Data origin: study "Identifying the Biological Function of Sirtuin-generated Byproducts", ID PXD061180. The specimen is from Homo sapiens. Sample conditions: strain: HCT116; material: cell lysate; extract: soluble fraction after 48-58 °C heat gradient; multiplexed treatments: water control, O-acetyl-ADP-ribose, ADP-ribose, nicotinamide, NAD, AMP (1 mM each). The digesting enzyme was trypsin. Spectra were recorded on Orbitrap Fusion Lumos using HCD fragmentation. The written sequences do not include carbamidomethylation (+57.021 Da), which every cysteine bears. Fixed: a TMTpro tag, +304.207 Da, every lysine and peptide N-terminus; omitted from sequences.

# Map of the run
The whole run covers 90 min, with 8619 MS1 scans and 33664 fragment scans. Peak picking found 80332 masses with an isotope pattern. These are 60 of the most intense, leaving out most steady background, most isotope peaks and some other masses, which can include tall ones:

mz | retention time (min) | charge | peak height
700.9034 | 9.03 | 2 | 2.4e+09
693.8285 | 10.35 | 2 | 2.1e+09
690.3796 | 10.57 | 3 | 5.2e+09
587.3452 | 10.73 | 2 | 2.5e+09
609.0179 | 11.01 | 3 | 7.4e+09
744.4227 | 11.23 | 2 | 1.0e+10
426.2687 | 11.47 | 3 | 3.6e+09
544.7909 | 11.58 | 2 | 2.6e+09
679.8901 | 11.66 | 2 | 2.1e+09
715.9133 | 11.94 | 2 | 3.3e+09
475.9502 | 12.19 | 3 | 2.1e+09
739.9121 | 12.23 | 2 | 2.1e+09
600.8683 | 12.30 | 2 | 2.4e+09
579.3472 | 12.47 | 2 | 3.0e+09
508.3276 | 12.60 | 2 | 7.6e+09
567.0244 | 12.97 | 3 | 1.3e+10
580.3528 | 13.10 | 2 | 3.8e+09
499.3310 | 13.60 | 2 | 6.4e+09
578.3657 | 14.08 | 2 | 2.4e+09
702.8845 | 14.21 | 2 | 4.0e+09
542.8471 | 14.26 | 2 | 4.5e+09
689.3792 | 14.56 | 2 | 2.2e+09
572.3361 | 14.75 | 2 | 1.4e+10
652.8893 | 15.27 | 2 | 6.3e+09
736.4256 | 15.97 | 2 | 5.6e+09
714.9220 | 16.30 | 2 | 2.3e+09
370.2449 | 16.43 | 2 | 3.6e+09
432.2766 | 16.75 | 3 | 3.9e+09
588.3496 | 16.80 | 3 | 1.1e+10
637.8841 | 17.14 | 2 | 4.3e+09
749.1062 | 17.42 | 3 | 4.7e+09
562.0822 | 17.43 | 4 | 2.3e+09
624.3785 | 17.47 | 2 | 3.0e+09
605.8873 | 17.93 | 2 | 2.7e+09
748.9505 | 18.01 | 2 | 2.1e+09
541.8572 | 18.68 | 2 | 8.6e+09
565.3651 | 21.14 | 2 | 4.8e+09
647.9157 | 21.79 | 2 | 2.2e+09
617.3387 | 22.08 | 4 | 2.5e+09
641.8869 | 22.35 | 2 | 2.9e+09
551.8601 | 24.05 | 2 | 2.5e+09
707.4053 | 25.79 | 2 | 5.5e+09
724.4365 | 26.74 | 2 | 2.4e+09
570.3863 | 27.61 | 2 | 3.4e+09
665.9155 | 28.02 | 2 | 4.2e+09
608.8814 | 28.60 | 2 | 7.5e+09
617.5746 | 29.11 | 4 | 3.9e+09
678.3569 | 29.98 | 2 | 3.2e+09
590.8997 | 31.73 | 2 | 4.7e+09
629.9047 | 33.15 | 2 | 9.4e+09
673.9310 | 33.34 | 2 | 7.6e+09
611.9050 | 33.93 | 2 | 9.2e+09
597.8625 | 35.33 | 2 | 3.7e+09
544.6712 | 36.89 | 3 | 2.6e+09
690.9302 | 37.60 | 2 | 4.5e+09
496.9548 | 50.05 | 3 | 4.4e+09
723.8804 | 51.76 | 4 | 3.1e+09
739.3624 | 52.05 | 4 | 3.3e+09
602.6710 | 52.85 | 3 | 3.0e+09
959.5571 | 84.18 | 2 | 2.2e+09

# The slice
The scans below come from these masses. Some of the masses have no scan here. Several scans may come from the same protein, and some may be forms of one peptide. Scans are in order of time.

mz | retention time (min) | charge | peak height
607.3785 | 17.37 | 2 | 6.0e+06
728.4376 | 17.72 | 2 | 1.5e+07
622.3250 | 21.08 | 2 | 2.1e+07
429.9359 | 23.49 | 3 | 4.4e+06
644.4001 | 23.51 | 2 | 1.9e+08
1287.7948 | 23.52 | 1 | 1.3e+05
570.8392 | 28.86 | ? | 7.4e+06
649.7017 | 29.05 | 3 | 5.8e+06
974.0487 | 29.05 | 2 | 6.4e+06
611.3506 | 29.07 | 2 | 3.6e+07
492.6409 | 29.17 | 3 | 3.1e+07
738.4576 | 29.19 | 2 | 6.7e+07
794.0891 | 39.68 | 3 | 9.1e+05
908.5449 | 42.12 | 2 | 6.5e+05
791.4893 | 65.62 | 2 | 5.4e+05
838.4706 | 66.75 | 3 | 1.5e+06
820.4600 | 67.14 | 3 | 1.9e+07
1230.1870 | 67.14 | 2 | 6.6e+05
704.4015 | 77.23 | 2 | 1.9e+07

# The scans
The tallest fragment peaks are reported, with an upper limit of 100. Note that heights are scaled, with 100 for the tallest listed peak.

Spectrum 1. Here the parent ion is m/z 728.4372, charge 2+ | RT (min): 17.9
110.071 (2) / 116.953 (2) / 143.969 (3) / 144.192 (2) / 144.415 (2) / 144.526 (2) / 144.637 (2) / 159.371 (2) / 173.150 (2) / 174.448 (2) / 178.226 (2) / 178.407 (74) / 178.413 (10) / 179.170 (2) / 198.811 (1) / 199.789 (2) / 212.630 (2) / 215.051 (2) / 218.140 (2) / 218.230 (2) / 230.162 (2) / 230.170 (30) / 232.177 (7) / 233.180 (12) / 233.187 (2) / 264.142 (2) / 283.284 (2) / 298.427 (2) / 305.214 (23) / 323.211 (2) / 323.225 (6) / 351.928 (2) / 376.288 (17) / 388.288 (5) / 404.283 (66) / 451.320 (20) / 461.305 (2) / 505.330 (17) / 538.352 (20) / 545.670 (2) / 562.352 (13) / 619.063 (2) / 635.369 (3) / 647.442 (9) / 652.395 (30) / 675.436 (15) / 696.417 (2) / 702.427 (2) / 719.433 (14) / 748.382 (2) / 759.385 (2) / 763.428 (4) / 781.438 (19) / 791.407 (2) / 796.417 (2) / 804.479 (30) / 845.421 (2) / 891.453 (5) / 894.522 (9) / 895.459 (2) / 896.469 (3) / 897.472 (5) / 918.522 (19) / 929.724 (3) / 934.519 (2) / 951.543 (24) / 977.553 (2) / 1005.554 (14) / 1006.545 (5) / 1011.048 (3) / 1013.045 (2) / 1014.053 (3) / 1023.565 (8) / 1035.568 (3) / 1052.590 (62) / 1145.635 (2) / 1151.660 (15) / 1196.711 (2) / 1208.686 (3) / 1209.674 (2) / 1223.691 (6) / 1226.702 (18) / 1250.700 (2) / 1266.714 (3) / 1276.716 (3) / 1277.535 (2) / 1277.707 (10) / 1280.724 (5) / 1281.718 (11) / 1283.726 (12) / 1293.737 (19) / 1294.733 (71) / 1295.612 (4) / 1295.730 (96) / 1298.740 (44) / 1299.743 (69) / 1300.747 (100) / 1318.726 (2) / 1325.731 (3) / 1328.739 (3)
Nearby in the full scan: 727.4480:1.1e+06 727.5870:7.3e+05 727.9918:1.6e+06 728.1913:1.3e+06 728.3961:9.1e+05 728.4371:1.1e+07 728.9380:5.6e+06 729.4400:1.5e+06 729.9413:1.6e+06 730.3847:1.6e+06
Hits:
* VTGLENSK [0.99]
From: Secretion-regulating guanine nucleotide exchange factor (SERGEF, Q9UGK8)
Matched peaks:
ion	m/z
cleaved tag	305.21
a1	376.29
b1	404.28
y1	451.32
b2	505.33
y2	538.35
b3	562.35
y3-NH3	635.37
a4	647.44
y3	652.40
b4	675.44
parent-H2O^2	719.43
y4-H2O	763.43
y4	781.44
b5	804.48
y5	894.52
b6	918.52
y6-NH3	934.52
y6	951.54
a7	977.55
b7	1005.55
y7-NH3	1035.57
y7	1052.59

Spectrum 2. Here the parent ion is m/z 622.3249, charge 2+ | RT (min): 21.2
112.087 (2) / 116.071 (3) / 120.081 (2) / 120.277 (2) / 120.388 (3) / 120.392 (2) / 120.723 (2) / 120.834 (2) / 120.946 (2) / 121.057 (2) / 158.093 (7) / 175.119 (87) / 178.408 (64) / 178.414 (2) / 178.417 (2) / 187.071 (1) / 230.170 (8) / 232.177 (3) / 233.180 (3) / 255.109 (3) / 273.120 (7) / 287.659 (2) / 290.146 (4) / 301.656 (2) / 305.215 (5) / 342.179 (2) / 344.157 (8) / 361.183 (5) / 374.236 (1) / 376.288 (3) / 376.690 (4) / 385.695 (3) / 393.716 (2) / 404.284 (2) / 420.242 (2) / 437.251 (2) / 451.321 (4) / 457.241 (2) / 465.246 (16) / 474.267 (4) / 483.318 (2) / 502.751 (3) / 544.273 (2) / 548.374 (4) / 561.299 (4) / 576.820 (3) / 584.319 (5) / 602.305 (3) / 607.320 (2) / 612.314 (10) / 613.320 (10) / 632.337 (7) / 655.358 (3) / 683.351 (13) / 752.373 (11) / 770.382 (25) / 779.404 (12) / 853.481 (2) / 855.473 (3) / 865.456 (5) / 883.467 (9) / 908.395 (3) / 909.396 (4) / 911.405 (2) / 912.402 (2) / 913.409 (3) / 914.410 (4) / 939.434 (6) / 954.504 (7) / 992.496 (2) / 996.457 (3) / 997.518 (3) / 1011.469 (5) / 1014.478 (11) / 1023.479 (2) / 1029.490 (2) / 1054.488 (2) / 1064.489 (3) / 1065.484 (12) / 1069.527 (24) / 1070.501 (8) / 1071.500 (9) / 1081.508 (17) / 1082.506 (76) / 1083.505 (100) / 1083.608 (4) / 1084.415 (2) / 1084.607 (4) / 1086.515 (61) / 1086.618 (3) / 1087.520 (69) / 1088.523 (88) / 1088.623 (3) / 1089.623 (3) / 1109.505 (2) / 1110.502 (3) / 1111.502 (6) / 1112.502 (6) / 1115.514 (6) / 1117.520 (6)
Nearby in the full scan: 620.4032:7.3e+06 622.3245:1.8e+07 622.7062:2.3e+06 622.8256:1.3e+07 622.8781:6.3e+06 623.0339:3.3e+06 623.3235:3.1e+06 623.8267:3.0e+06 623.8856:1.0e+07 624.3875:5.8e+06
Hits:
* CFASLADR [0.99]
From: E3 ubiquitin-protein ligase HECTD1 (HECTD1, Q9ULT8)
Matched peaks:
ion	m/z
imm. R-NH3	112.09
imm. F	120.08
y1-NH3	158.09
y1	175.12
y2-NH3	273.12
y2	290.15
cleaved tag	305.22
y3-NH3	344.16
y3	361.18
a1	437.25
y4-NH3	457.24
b1	465.25
y4	474.27
y5-NH3	544.27
y5	561.30
a2	584.32
b2	612.31
parent-H2O^2	613.32
y6	632.34
a3	655.36
b3	683.35
b4-H2O	752.37
b4	770.38
y7	779.40
a5	855.47
b5-H2O	865.46
b5	883.47
b6	954.50
b7	1069.53

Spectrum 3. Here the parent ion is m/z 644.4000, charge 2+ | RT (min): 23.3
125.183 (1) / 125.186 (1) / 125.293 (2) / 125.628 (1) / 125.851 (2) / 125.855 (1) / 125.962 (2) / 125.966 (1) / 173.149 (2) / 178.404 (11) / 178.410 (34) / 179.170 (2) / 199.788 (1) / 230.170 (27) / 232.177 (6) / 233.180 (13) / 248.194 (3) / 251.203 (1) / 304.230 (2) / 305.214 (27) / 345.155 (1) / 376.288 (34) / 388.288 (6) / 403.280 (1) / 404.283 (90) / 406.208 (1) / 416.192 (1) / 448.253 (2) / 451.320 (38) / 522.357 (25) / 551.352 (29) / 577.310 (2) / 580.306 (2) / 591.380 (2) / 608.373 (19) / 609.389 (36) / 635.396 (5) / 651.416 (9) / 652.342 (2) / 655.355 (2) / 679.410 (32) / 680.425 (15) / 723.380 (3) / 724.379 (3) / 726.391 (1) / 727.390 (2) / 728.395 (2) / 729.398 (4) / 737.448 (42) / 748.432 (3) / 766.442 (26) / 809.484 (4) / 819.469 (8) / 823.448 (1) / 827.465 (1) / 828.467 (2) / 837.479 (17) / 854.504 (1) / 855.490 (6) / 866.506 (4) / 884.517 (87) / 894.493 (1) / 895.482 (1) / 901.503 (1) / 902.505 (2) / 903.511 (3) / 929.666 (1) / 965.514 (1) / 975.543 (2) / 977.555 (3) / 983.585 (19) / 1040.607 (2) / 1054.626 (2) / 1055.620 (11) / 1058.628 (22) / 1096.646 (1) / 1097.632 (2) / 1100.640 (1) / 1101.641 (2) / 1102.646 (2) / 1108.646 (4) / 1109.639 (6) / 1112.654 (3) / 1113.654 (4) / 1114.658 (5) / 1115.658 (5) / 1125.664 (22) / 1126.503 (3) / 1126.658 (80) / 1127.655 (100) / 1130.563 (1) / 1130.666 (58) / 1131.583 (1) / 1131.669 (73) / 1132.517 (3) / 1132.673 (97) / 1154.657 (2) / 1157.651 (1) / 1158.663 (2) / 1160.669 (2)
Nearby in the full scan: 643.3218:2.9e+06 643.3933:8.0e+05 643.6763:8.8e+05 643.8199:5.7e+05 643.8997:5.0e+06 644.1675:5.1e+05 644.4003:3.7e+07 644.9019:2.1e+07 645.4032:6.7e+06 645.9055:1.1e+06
Hits:
* VFGASAK [0.99]
From: Glycogenin-1 (GYG1, P46976)
Matched peaks:
ion	m/z
cleaved tag	305.21
a1	376.29
b1	404.28
y1	451.32
y2	522.36
b2	551.35
y3-H2O	591.38
b3	608.37
y3	609.39
parent-H2O^2	635.40
a4	651.42
b4	679.41
y4	680.43
y5	737.45
b5-H2O	748.43
b5	766.44
a6	809.48
b6-H2O	819.47
b6	837.48
y6-H2O	866.51
y6	884.52

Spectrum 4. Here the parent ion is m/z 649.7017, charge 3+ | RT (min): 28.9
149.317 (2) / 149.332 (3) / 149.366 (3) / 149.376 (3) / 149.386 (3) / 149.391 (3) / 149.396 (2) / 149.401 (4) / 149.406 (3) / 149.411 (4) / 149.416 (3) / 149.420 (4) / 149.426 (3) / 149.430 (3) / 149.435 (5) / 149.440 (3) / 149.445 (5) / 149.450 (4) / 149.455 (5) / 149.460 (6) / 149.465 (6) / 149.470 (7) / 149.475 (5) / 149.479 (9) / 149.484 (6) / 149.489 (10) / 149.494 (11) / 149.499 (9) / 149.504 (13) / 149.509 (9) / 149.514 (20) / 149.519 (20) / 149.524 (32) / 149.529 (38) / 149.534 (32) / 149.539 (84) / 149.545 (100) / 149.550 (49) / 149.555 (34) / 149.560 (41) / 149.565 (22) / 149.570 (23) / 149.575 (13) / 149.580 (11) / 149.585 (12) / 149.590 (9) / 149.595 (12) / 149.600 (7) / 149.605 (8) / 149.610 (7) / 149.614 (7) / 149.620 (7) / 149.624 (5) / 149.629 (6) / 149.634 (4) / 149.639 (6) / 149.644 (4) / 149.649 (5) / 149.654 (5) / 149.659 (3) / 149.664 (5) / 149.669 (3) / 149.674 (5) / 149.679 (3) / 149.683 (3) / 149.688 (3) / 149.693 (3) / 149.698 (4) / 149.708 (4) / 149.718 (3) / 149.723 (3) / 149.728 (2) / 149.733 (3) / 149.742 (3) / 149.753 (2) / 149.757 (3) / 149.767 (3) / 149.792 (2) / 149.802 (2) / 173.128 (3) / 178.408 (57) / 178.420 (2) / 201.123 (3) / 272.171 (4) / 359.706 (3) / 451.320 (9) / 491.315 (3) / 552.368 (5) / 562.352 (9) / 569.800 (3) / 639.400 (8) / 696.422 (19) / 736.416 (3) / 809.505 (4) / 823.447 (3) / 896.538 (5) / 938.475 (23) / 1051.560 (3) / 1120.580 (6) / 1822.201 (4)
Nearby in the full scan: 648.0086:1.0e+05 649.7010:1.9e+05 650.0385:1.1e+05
Hits:
* SVASSSDISLGSTK [0.90]
From: E3 ubiquitin-protein ligase HECTD1 (HECTD1, Q9ULT8)
Matched peaks:
ion	m/z
y1	451.32
b2	491.32
y2	552.37
b3	562.35
y3	639.40
y4	696.42
b5	736.42
y5	809.51
b6	823.45
y6	896.54
b7	938.48
b8	1051.56
b9-H2O	1120.58

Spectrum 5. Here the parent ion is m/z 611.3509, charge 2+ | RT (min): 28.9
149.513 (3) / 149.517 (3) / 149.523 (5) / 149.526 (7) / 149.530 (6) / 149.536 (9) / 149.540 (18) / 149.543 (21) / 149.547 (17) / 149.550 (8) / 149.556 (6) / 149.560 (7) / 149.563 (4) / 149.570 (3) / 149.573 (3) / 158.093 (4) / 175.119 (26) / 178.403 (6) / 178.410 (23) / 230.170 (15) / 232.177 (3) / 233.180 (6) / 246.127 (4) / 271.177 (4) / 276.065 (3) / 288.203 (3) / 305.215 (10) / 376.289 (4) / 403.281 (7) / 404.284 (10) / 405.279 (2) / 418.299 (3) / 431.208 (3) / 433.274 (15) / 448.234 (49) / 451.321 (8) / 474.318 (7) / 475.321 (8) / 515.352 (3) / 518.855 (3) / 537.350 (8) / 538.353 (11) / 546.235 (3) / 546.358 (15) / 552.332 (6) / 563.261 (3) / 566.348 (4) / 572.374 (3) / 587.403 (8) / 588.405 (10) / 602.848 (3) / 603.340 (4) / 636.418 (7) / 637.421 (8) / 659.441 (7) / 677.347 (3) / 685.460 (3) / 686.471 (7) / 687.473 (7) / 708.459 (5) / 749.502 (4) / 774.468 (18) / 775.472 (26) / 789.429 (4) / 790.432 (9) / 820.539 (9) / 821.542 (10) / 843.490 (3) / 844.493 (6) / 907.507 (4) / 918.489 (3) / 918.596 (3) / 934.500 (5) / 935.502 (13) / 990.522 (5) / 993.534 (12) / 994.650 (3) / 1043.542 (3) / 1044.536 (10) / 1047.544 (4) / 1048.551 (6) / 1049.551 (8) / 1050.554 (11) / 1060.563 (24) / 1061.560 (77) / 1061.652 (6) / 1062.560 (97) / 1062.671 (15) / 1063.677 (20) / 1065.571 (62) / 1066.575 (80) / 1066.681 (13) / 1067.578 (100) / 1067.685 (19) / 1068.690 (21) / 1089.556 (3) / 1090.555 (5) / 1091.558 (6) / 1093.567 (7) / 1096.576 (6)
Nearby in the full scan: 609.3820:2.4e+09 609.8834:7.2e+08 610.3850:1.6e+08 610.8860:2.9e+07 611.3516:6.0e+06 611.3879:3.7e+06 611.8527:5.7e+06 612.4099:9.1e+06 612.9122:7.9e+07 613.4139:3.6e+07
Hits:
* QLIDCIR [0.90]
From: E3 ubiquitin-protein ligase HECTD1 (HECTD1, Q9ULT8)
Matched peaks:
ion	m/z
y1-NH3	158.09
y1	175.12
y2-NH3	271.18
y2	288.20
cleaved tag	305.22
a1	405.28
y3-NH3	431.21
b1	433.27
y3	448.23
y4-NH3	546.24
b2	546.36
y4	563.26
b3	659.44
b4	774.47
y6	789.43
b5	934.50

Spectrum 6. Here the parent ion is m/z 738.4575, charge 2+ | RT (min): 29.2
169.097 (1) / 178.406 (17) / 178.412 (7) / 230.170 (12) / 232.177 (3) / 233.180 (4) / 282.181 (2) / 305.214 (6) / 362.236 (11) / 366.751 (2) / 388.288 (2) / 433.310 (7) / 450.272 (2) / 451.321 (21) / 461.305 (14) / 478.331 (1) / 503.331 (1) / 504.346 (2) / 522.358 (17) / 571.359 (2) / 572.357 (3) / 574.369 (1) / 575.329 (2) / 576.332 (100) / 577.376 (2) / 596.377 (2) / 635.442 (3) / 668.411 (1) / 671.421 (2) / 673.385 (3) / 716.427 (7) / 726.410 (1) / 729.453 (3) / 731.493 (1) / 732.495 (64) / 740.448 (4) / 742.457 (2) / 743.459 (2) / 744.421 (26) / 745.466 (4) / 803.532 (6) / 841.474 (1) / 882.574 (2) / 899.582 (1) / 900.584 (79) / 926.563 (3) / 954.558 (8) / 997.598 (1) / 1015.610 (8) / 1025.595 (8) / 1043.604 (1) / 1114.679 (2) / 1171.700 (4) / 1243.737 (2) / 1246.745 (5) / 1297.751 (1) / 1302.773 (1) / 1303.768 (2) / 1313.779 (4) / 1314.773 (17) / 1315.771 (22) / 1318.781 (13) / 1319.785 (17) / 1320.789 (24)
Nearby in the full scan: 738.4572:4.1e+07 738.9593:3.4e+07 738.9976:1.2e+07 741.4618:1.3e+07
Hits:
* GVDPAPLAK [0.99]
From: E3 ubiquitin-protein ligase HECTD1 (HECTD1, Q9ULT8)
Matched peaks:
ion	m/z
int. PA	169.10
int. APL	282.18
cleaved tag	305.21
b1	362.24
y4^2	366.75
a2	433.31
int. PAPLA	450.27
y1	451.32
b2	461.31
y2-H2O	504.35
y2	522.36
b3	576.33
y3	635.44
b4	673.39
a5	716.43
b5-H2O	726.41
parent-H2O^2	729.45
y4	732.50
b5	744.42
y5	803.53
b6	841.47
y6	900.58
a7	926.56
b7	954.56
y7-H2O	997.60
y7	1015.61
b8	1025.60
y8	1114.68

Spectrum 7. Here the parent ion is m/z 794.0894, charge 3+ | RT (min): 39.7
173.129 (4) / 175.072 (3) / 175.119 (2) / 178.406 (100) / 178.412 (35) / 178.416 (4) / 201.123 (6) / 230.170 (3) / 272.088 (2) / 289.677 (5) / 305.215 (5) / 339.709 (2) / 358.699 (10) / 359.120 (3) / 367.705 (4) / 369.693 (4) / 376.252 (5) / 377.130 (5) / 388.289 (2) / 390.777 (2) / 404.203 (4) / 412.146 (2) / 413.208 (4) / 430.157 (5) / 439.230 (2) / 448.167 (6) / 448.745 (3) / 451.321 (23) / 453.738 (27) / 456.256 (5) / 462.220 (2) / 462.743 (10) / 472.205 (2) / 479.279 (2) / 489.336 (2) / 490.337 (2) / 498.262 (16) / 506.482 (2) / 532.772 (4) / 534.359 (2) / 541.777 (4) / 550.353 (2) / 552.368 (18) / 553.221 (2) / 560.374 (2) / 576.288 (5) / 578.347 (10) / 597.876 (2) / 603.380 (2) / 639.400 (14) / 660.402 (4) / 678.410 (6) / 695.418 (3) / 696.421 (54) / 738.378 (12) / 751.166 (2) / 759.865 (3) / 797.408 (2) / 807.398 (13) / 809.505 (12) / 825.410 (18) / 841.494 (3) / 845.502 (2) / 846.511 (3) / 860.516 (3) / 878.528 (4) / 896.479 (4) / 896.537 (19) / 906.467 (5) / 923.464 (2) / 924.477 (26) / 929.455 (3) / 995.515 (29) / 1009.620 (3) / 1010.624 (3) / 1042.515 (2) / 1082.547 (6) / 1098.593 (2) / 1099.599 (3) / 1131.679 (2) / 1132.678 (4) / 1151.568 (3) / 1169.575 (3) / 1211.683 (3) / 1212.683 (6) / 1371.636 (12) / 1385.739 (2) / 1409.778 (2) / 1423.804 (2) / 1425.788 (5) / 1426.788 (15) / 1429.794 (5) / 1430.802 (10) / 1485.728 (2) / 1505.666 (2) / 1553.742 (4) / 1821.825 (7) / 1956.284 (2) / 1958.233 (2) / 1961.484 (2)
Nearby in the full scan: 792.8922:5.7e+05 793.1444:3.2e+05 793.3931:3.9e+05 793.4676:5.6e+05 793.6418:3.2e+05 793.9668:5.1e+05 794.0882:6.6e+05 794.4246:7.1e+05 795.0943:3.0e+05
Relative to scan 4, this peptide measures about 433.16 Da heavier. The peaks in common include scan 4's y1, y2, y3, y4, y5 and y6. Shifted by that mass: that scan's b2 to 924.48 (b6 here), b3 to 995.52 (b7 here), b5 to 1169.58 (b9 here), b7 to 1371.64 (b11 here).
Hits:
* SSVCSVASSSDISLGSTK [0.99]
From: E3 ubiquitin-protein ligase HECTD1 (HECTD1, Q9ULT8)
Matched peaks:
ion	m/z
int. IS-CO	173.13
int. SS	175.07
int. IS	201.12
cleaved tag	305.22
y4-H2O^2	339.71
int. SSSD	377.13
y1	451.32
b2	479.28
y2-H2O	534.36
a3	550.35
y2	552.37
b3	578.35
y3	639.40
y4-H2O	678.41
y4	696.42
b4	738.38
b5-H2O	807.40
y5	809.51
b5	825.41
y6-H2O	878.53
a6	896.48
y6	896.54
b6-H2O	906.47
b6	924.48
b7	995.52
y7	1009.62
y7 isotope	1010.62
b8	1082.55
b9-H2O	1151.57
b9	1169.58
y9	1211.68
b11	1371.64
y11	1385.74
b13-H2O	1553.74

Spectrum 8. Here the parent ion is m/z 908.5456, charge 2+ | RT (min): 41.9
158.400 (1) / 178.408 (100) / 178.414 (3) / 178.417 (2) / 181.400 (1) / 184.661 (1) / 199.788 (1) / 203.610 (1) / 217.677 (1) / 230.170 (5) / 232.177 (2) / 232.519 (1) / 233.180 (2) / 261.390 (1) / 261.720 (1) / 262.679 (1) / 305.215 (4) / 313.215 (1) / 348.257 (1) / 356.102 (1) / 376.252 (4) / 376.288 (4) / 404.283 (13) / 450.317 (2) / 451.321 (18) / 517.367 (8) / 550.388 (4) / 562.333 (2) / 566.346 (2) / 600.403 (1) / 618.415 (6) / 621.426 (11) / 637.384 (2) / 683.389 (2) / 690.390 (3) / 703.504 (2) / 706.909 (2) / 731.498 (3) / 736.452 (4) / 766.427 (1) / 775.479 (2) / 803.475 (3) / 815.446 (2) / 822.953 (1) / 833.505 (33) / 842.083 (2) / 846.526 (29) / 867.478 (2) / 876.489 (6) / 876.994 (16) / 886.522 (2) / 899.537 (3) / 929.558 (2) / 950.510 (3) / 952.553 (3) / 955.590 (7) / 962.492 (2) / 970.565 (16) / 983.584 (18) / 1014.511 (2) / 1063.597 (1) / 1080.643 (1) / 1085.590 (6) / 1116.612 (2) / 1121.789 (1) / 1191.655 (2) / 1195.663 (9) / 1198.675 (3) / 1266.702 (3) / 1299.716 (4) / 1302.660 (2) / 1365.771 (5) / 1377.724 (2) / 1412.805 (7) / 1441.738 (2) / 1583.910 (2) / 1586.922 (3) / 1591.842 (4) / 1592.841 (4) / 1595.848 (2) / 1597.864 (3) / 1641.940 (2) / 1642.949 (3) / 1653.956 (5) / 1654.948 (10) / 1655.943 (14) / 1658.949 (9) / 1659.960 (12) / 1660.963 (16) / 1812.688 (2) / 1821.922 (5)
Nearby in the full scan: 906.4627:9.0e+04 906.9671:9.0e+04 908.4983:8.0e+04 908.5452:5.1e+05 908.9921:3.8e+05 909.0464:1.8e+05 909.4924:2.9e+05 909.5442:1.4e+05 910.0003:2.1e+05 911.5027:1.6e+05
Hits:
* VLTLDHPDAVK [0.99]
From: Geranylgeranyl pyrophosphate synthase (GGPS1, O95749)
Matched peaks:
ion	m/z
cleaved tag	305.22
a1	376.29
b1	404.28
y1	451.32
b2	517.37
y2	550.39
b3-H2O	600.40
b3	618.42
y3	621.43
b10^2	683.39
a4	703.50
y10^2	706.91
b4	731.50
y4	736.45
y5	833.51
b5	846.53
parent-H2O^2	899.54
y6-H2O	952.55
a6	955.59
y6	970.57
b6	983.58
b7	1080.64
y7	1085.59
b8	1195.66
y8	1198.68
b9	1266.70
y9	1299.72
b10	1365.77
y10	1412.81
Probably co-isolated: AWGAIM[+15.9949]TEADK (2+), giving b2 562.33, y2 566.35, y3 637.38, b4 690.39, y4 766.43, b5 803.48, y5 867.48, b6 950.51, y6 1014.51, y10 1441.74

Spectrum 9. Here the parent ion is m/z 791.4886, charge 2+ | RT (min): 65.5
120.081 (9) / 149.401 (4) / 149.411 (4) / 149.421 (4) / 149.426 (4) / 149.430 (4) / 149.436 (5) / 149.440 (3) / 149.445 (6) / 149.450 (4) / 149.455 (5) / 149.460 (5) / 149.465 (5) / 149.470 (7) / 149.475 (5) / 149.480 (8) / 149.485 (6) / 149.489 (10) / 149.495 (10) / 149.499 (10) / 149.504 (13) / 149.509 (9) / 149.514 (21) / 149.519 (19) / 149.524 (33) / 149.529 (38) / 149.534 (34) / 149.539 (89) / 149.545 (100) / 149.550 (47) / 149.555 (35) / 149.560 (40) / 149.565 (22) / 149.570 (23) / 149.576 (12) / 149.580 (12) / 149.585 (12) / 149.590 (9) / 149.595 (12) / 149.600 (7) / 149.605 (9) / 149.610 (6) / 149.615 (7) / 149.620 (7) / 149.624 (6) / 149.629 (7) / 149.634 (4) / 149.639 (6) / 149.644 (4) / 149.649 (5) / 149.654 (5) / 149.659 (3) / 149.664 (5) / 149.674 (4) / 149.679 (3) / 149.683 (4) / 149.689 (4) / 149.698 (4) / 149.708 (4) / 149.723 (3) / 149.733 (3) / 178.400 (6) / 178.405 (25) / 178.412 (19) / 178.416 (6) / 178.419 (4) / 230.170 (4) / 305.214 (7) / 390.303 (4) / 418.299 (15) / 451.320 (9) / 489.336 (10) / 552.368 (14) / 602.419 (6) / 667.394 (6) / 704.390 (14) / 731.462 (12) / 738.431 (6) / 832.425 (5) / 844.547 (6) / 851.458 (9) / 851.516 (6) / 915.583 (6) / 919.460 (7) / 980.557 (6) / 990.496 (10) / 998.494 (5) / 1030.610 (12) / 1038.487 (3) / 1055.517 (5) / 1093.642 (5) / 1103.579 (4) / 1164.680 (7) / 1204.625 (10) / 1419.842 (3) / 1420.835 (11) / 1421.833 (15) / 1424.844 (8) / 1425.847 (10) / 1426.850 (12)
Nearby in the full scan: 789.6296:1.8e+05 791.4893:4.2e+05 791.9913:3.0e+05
Hits:
* LALELADTK [0.90]
From: Progesterone-induced-blocking factor 1 (PIBF1, Q8WXW3)
Matched peaks:
ion	m/z
cleaved tag	305.21
a1	390.30
b1	418.30
y1	451.32
b2	489.34
y2	552.37
b3	602.42
y3	667.39
b4	731.46
y4	738.43
b5	844.55
y5	851.52
b6	915.58
y6	980.56
b7	1030.61
y7	1093.64
y8	1164.68

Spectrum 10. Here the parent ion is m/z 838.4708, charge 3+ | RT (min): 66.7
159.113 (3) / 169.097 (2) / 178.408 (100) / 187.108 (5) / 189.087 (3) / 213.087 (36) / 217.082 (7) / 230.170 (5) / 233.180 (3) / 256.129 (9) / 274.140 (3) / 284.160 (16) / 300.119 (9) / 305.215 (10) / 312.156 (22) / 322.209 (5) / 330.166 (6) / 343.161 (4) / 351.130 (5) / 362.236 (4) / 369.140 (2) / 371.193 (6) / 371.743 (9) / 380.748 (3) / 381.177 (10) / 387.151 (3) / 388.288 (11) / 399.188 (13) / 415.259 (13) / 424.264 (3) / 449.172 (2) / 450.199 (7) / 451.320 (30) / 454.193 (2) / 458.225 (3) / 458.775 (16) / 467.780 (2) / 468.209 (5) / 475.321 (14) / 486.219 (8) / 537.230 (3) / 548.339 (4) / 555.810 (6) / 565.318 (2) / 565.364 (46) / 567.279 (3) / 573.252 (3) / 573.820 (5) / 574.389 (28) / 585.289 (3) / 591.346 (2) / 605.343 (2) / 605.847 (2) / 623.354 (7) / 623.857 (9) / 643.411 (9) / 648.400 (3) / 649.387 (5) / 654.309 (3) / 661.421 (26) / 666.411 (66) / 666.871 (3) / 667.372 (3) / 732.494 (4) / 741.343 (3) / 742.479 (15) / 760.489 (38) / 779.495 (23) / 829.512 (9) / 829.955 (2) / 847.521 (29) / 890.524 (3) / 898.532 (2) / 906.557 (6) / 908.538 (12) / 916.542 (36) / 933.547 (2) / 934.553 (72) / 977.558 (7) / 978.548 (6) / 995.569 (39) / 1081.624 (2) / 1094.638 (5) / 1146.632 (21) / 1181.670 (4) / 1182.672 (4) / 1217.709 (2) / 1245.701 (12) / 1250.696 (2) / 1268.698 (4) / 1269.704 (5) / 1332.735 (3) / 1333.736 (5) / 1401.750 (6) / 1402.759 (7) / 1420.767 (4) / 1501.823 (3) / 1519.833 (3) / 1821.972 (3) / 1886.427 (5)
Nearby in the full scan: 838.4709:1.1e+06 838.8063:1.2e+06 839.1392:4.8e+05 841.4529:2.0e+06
Hits:
* GIVSVSSPDVSSVSELTNK [0.99]
From: E3 ubiquitin-protein ligase HECTD1 (HECTD1, Q9ULT8)
Matched peaks:
ion	m/z
int. VS-CO	159.11
int. VS-H2O	169.10
int. VS	187.11
int. SE-CO	189.09
int. PD	213.09
int. SE	217.08
int. SVS-H2O	256.13
int. SVS	274.14
int. SPD	300.12
cleaved tag	305.22
int. PDV	312.16
int. SEL	330.17
b1	362.24
int. VSSP	371.19
int. SSPD	387.15
int. SPDV	399.19
y1	451.32
int. ELTN	458.23
b2	475.32
int. PDVSS	486.22
y2-NH3	548.34
y2	565.36
b3	574.39
int. PDVSSV	585.29
b4-H2O	643.41
y3-H2O	648.40
y3-NH3	649.39
b4	661.42
y3	666.41
a5	732.49
b5-H2O	742.48
b5	760.49
y4	779.50
b6-H2O	829.51
b6	847.52
y5-H2O	890.52
a7	906.56
y5	908.54
b7-H2O	916.54
b7	934.55
y6-H2O	977.56
y6-NH3	978.55
y6	995.57
y7	1094.64
b9	1146.63
y8	1181.67
y8 isotope	1182.67
a10	1217.71
b10	1245.70
y9-H2O	1250.70
y9	1268.70
y9 isotope	1269.70
b11	1332.74
b11 isotope	1333.74
b12-H2O	1401.75
b12-H2O isotope	1402.76

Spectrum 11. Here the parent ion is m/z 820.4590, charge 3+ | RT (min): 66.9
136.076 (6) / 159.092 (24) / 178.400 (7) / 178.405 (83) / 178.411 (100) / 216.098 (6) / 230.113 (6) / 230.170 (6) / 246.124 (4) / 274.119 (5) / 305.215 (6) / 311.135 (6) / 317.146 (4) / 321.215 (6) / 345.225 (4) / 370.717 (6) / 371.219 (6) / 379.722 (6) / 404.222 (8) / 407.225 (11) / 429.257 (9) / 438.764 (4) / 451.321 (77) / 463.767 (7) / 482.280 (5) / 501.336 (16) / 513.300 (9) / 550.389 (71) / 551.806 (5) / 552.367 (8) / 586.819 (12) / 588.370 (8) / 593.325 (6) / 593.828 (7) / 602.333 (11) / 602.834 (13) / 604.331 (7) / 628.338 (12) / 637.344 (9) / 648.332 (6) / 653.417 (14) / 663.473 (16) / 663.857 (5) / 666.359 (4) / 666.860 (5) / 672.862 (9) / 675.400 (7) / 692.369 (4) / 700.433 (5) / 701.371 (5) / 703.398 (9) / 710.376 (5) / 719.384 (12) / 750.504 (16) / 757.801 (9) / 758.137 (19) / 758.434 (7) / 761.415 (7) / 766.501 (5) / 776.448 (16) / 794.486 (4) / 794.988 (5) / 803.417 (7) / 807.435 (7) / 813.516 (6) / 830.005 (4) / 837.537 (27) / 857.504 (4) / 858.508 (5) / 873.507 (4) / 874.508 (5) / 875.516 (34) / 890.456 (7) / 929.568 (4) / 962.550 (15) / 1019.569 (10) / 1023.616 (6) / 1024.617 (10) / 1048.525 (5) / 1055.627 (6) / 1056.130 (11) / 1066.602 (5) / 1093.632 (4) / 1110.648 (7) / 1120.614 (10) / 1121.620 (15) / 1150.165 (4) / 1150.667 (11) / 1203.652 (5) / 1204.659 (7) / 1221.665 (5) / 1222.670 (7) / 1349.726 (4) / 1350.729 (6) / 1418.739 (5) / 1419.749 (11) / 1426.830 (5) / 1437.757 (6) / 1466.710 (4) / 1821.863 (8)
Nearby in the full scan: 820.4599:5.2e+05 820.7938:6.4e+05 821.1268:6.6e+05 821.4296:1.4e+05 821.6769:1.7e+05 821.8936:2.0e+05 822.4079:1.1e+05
Hits:
* PVSSTVSGTTQSWSSLVK [0.99]
From: E3 ubiquitin-protein ligase HECTD1 (HECTD1, Q9ULT8)
Matched peaks:
ion	m/z
imm. W	159.09
cleaved tag	305.22
int. TQS	317.15
y1	451.32
b2	501.34
y2	550.39
b3	588.37
y3	663.47
b4	675.40
y4	750.50
b5-H2O	758.43
b5	776.45
y5	837.54
b6-H2O	857.50
b6	875.52
b7	962.55
b8	1019.57
y6	1023.62
y7-NH3	1093.63
y7	1110.65
b9	1120.61
b10-H2O	1203.65
b10-H2O isotope	1204.66
b10	1221.67
b10 isotope	1222.67
b11	1349.73
b11 isotope	1350.73
b12-H2O	1418.74

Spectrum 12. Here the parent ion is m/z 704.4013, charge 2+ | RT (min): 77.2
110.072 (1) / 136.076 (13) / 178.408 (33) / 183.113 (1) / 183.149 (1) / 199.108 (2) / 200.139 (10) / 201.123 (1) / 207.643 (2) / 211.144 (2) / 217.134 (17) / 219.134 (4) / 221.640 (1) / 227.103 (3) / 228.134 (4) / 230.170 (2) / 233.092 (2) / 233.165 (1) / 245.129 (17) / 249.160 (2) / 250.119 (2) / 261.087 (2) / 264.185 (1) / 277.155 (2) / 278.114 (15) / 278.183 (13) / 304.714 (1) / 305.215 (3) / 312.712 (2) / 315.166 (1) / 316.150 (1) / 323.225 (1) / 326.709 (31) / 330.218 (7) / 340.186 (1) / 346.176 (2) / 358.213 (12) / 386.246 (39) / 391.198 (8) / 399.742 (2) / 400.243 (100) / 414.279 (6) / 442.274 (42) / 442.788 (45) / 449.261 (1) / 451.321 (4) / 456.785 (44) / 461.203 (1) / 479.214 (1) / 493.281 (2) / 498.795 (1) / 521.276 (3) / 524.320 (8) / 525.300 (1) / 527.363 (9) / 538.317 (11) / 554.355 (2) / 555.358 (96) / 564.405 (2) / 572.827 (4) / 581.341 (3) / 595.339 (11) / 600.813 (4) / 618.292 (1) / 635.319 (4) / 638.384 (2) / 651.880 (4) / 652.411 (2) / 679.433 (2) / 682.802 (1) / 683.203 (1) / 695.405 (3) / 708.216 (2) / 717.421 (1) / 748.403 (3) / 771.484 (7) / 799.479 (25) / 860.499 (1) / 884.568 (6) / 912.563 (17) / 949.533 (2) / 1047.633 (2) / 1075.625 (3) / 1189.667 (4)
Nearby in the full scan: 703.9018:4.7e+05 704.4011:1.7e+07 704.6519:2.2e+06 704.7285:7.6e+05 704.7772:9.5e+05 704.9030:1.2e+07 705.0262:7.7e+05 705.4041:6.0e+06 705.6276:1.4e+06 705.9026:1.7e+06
Hits:
* HLPFIYNLS [0.99]
From: Glycogenin-1 (GYG1, P46976) (or a close relative)
Matched peaks:
ion	m/z
imm. H	110.07
imm. Y	136.08
int. LP-CO	183.15
int. NL-CO	200.14
y2-H2O	201.12
int. LP	211.14
int. PF-CO	217.13
y2	219.13
int. NL	228.13
int. PF	245.13
int. IY-CO	249.16
int. YN-CO	250.12
int. IY	277.16
int. YN	278.11
cleaved tag	305.22
y3-H2O	315.17
y3-NH3	316.15
int. LPF	358.21
int. IYN	391.20
b4^2	400.24
a1	414.28
b1	442.27
b5^2	456.79
y4-NH3	479.21
int. PFIY	521.28
a2	527.36
b6^2	538.32
b2	555.36
b7^2	595.34
int. PFIYN	635.32
b8^2	651.88
b3	652.41
int. PFIYNL	748.40
a4	771.48
b4	799.48
a5	884.57
b5	912.56
a6	1047.63
b6	1075.63
b7	1189.67

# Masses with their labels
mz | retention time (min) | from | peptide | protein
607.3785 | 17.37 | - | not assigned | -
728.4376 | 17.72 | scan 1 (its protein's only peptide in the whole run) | VTGLENSK | SERGEF (rests on one peptide)
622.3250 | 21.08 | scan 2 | CFASLADR | HECTD1
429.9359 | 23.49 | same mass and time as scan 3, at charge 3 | VFGASAK | GYG1
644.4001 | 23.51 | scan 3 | VFGASAK | GYG1
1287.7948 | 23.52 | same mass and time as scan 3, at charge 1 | VFGASAK | GYG1
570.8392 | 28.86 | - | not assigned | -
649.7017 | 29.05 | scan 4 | SVASSSDISLGSTK | HECTD1
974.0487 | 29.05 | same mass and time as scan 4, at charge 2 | SVASSSDISLGSTK | HECTD1
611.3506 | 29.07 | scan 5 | QLIDCIR | HECTD1
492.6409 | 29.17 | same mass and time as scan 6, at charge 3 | GVDPAPLAK | HECTD1
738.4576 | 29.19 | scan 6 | GVDPAPLAK | HECTD1
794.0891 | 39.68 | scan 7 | SSVCSVASSSDISLGSTK | HECTD1
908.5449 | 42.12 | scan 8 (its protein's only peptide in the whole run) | VLTLDHPDAVK | GGPS1 (rests on one peptide)
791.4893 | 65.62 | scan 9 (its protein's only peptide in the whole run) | LALELADTK | PIBF1 (rests on one peptide)
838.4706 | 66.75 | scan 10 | GIVSVSSPDVSSVSELTNK | HECTD1
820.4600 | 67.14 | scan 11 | PVSSTVSGTTQSWSSLVK | HECTD1
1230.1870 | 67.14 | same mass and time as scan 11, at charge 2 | PVSSTVSGTTQSWSSLVK | HECTD1
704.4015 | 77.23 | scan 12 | HLPFIYNLS | GYG1 (or a close relative)

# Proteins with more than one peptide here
- Scans 2, 4, 5, 6, 7, 10 and 11: 7 peptides of E3 ubiquitin-protein ligase HECTD1 (HECTD1, Q9ULT8). These scans cover residues 209-216, 221-229, 365-371, 1348-1365, 1386-1403 and 1482-1500 of its 2610 residues.
- Scans 3 and 12: 2 peptides of Glycogenin-1 (GYG1, P46976). These scans cover residues 182-190 and 203-209 of its 350 residues. 1 of the peptides could also come from a close relative.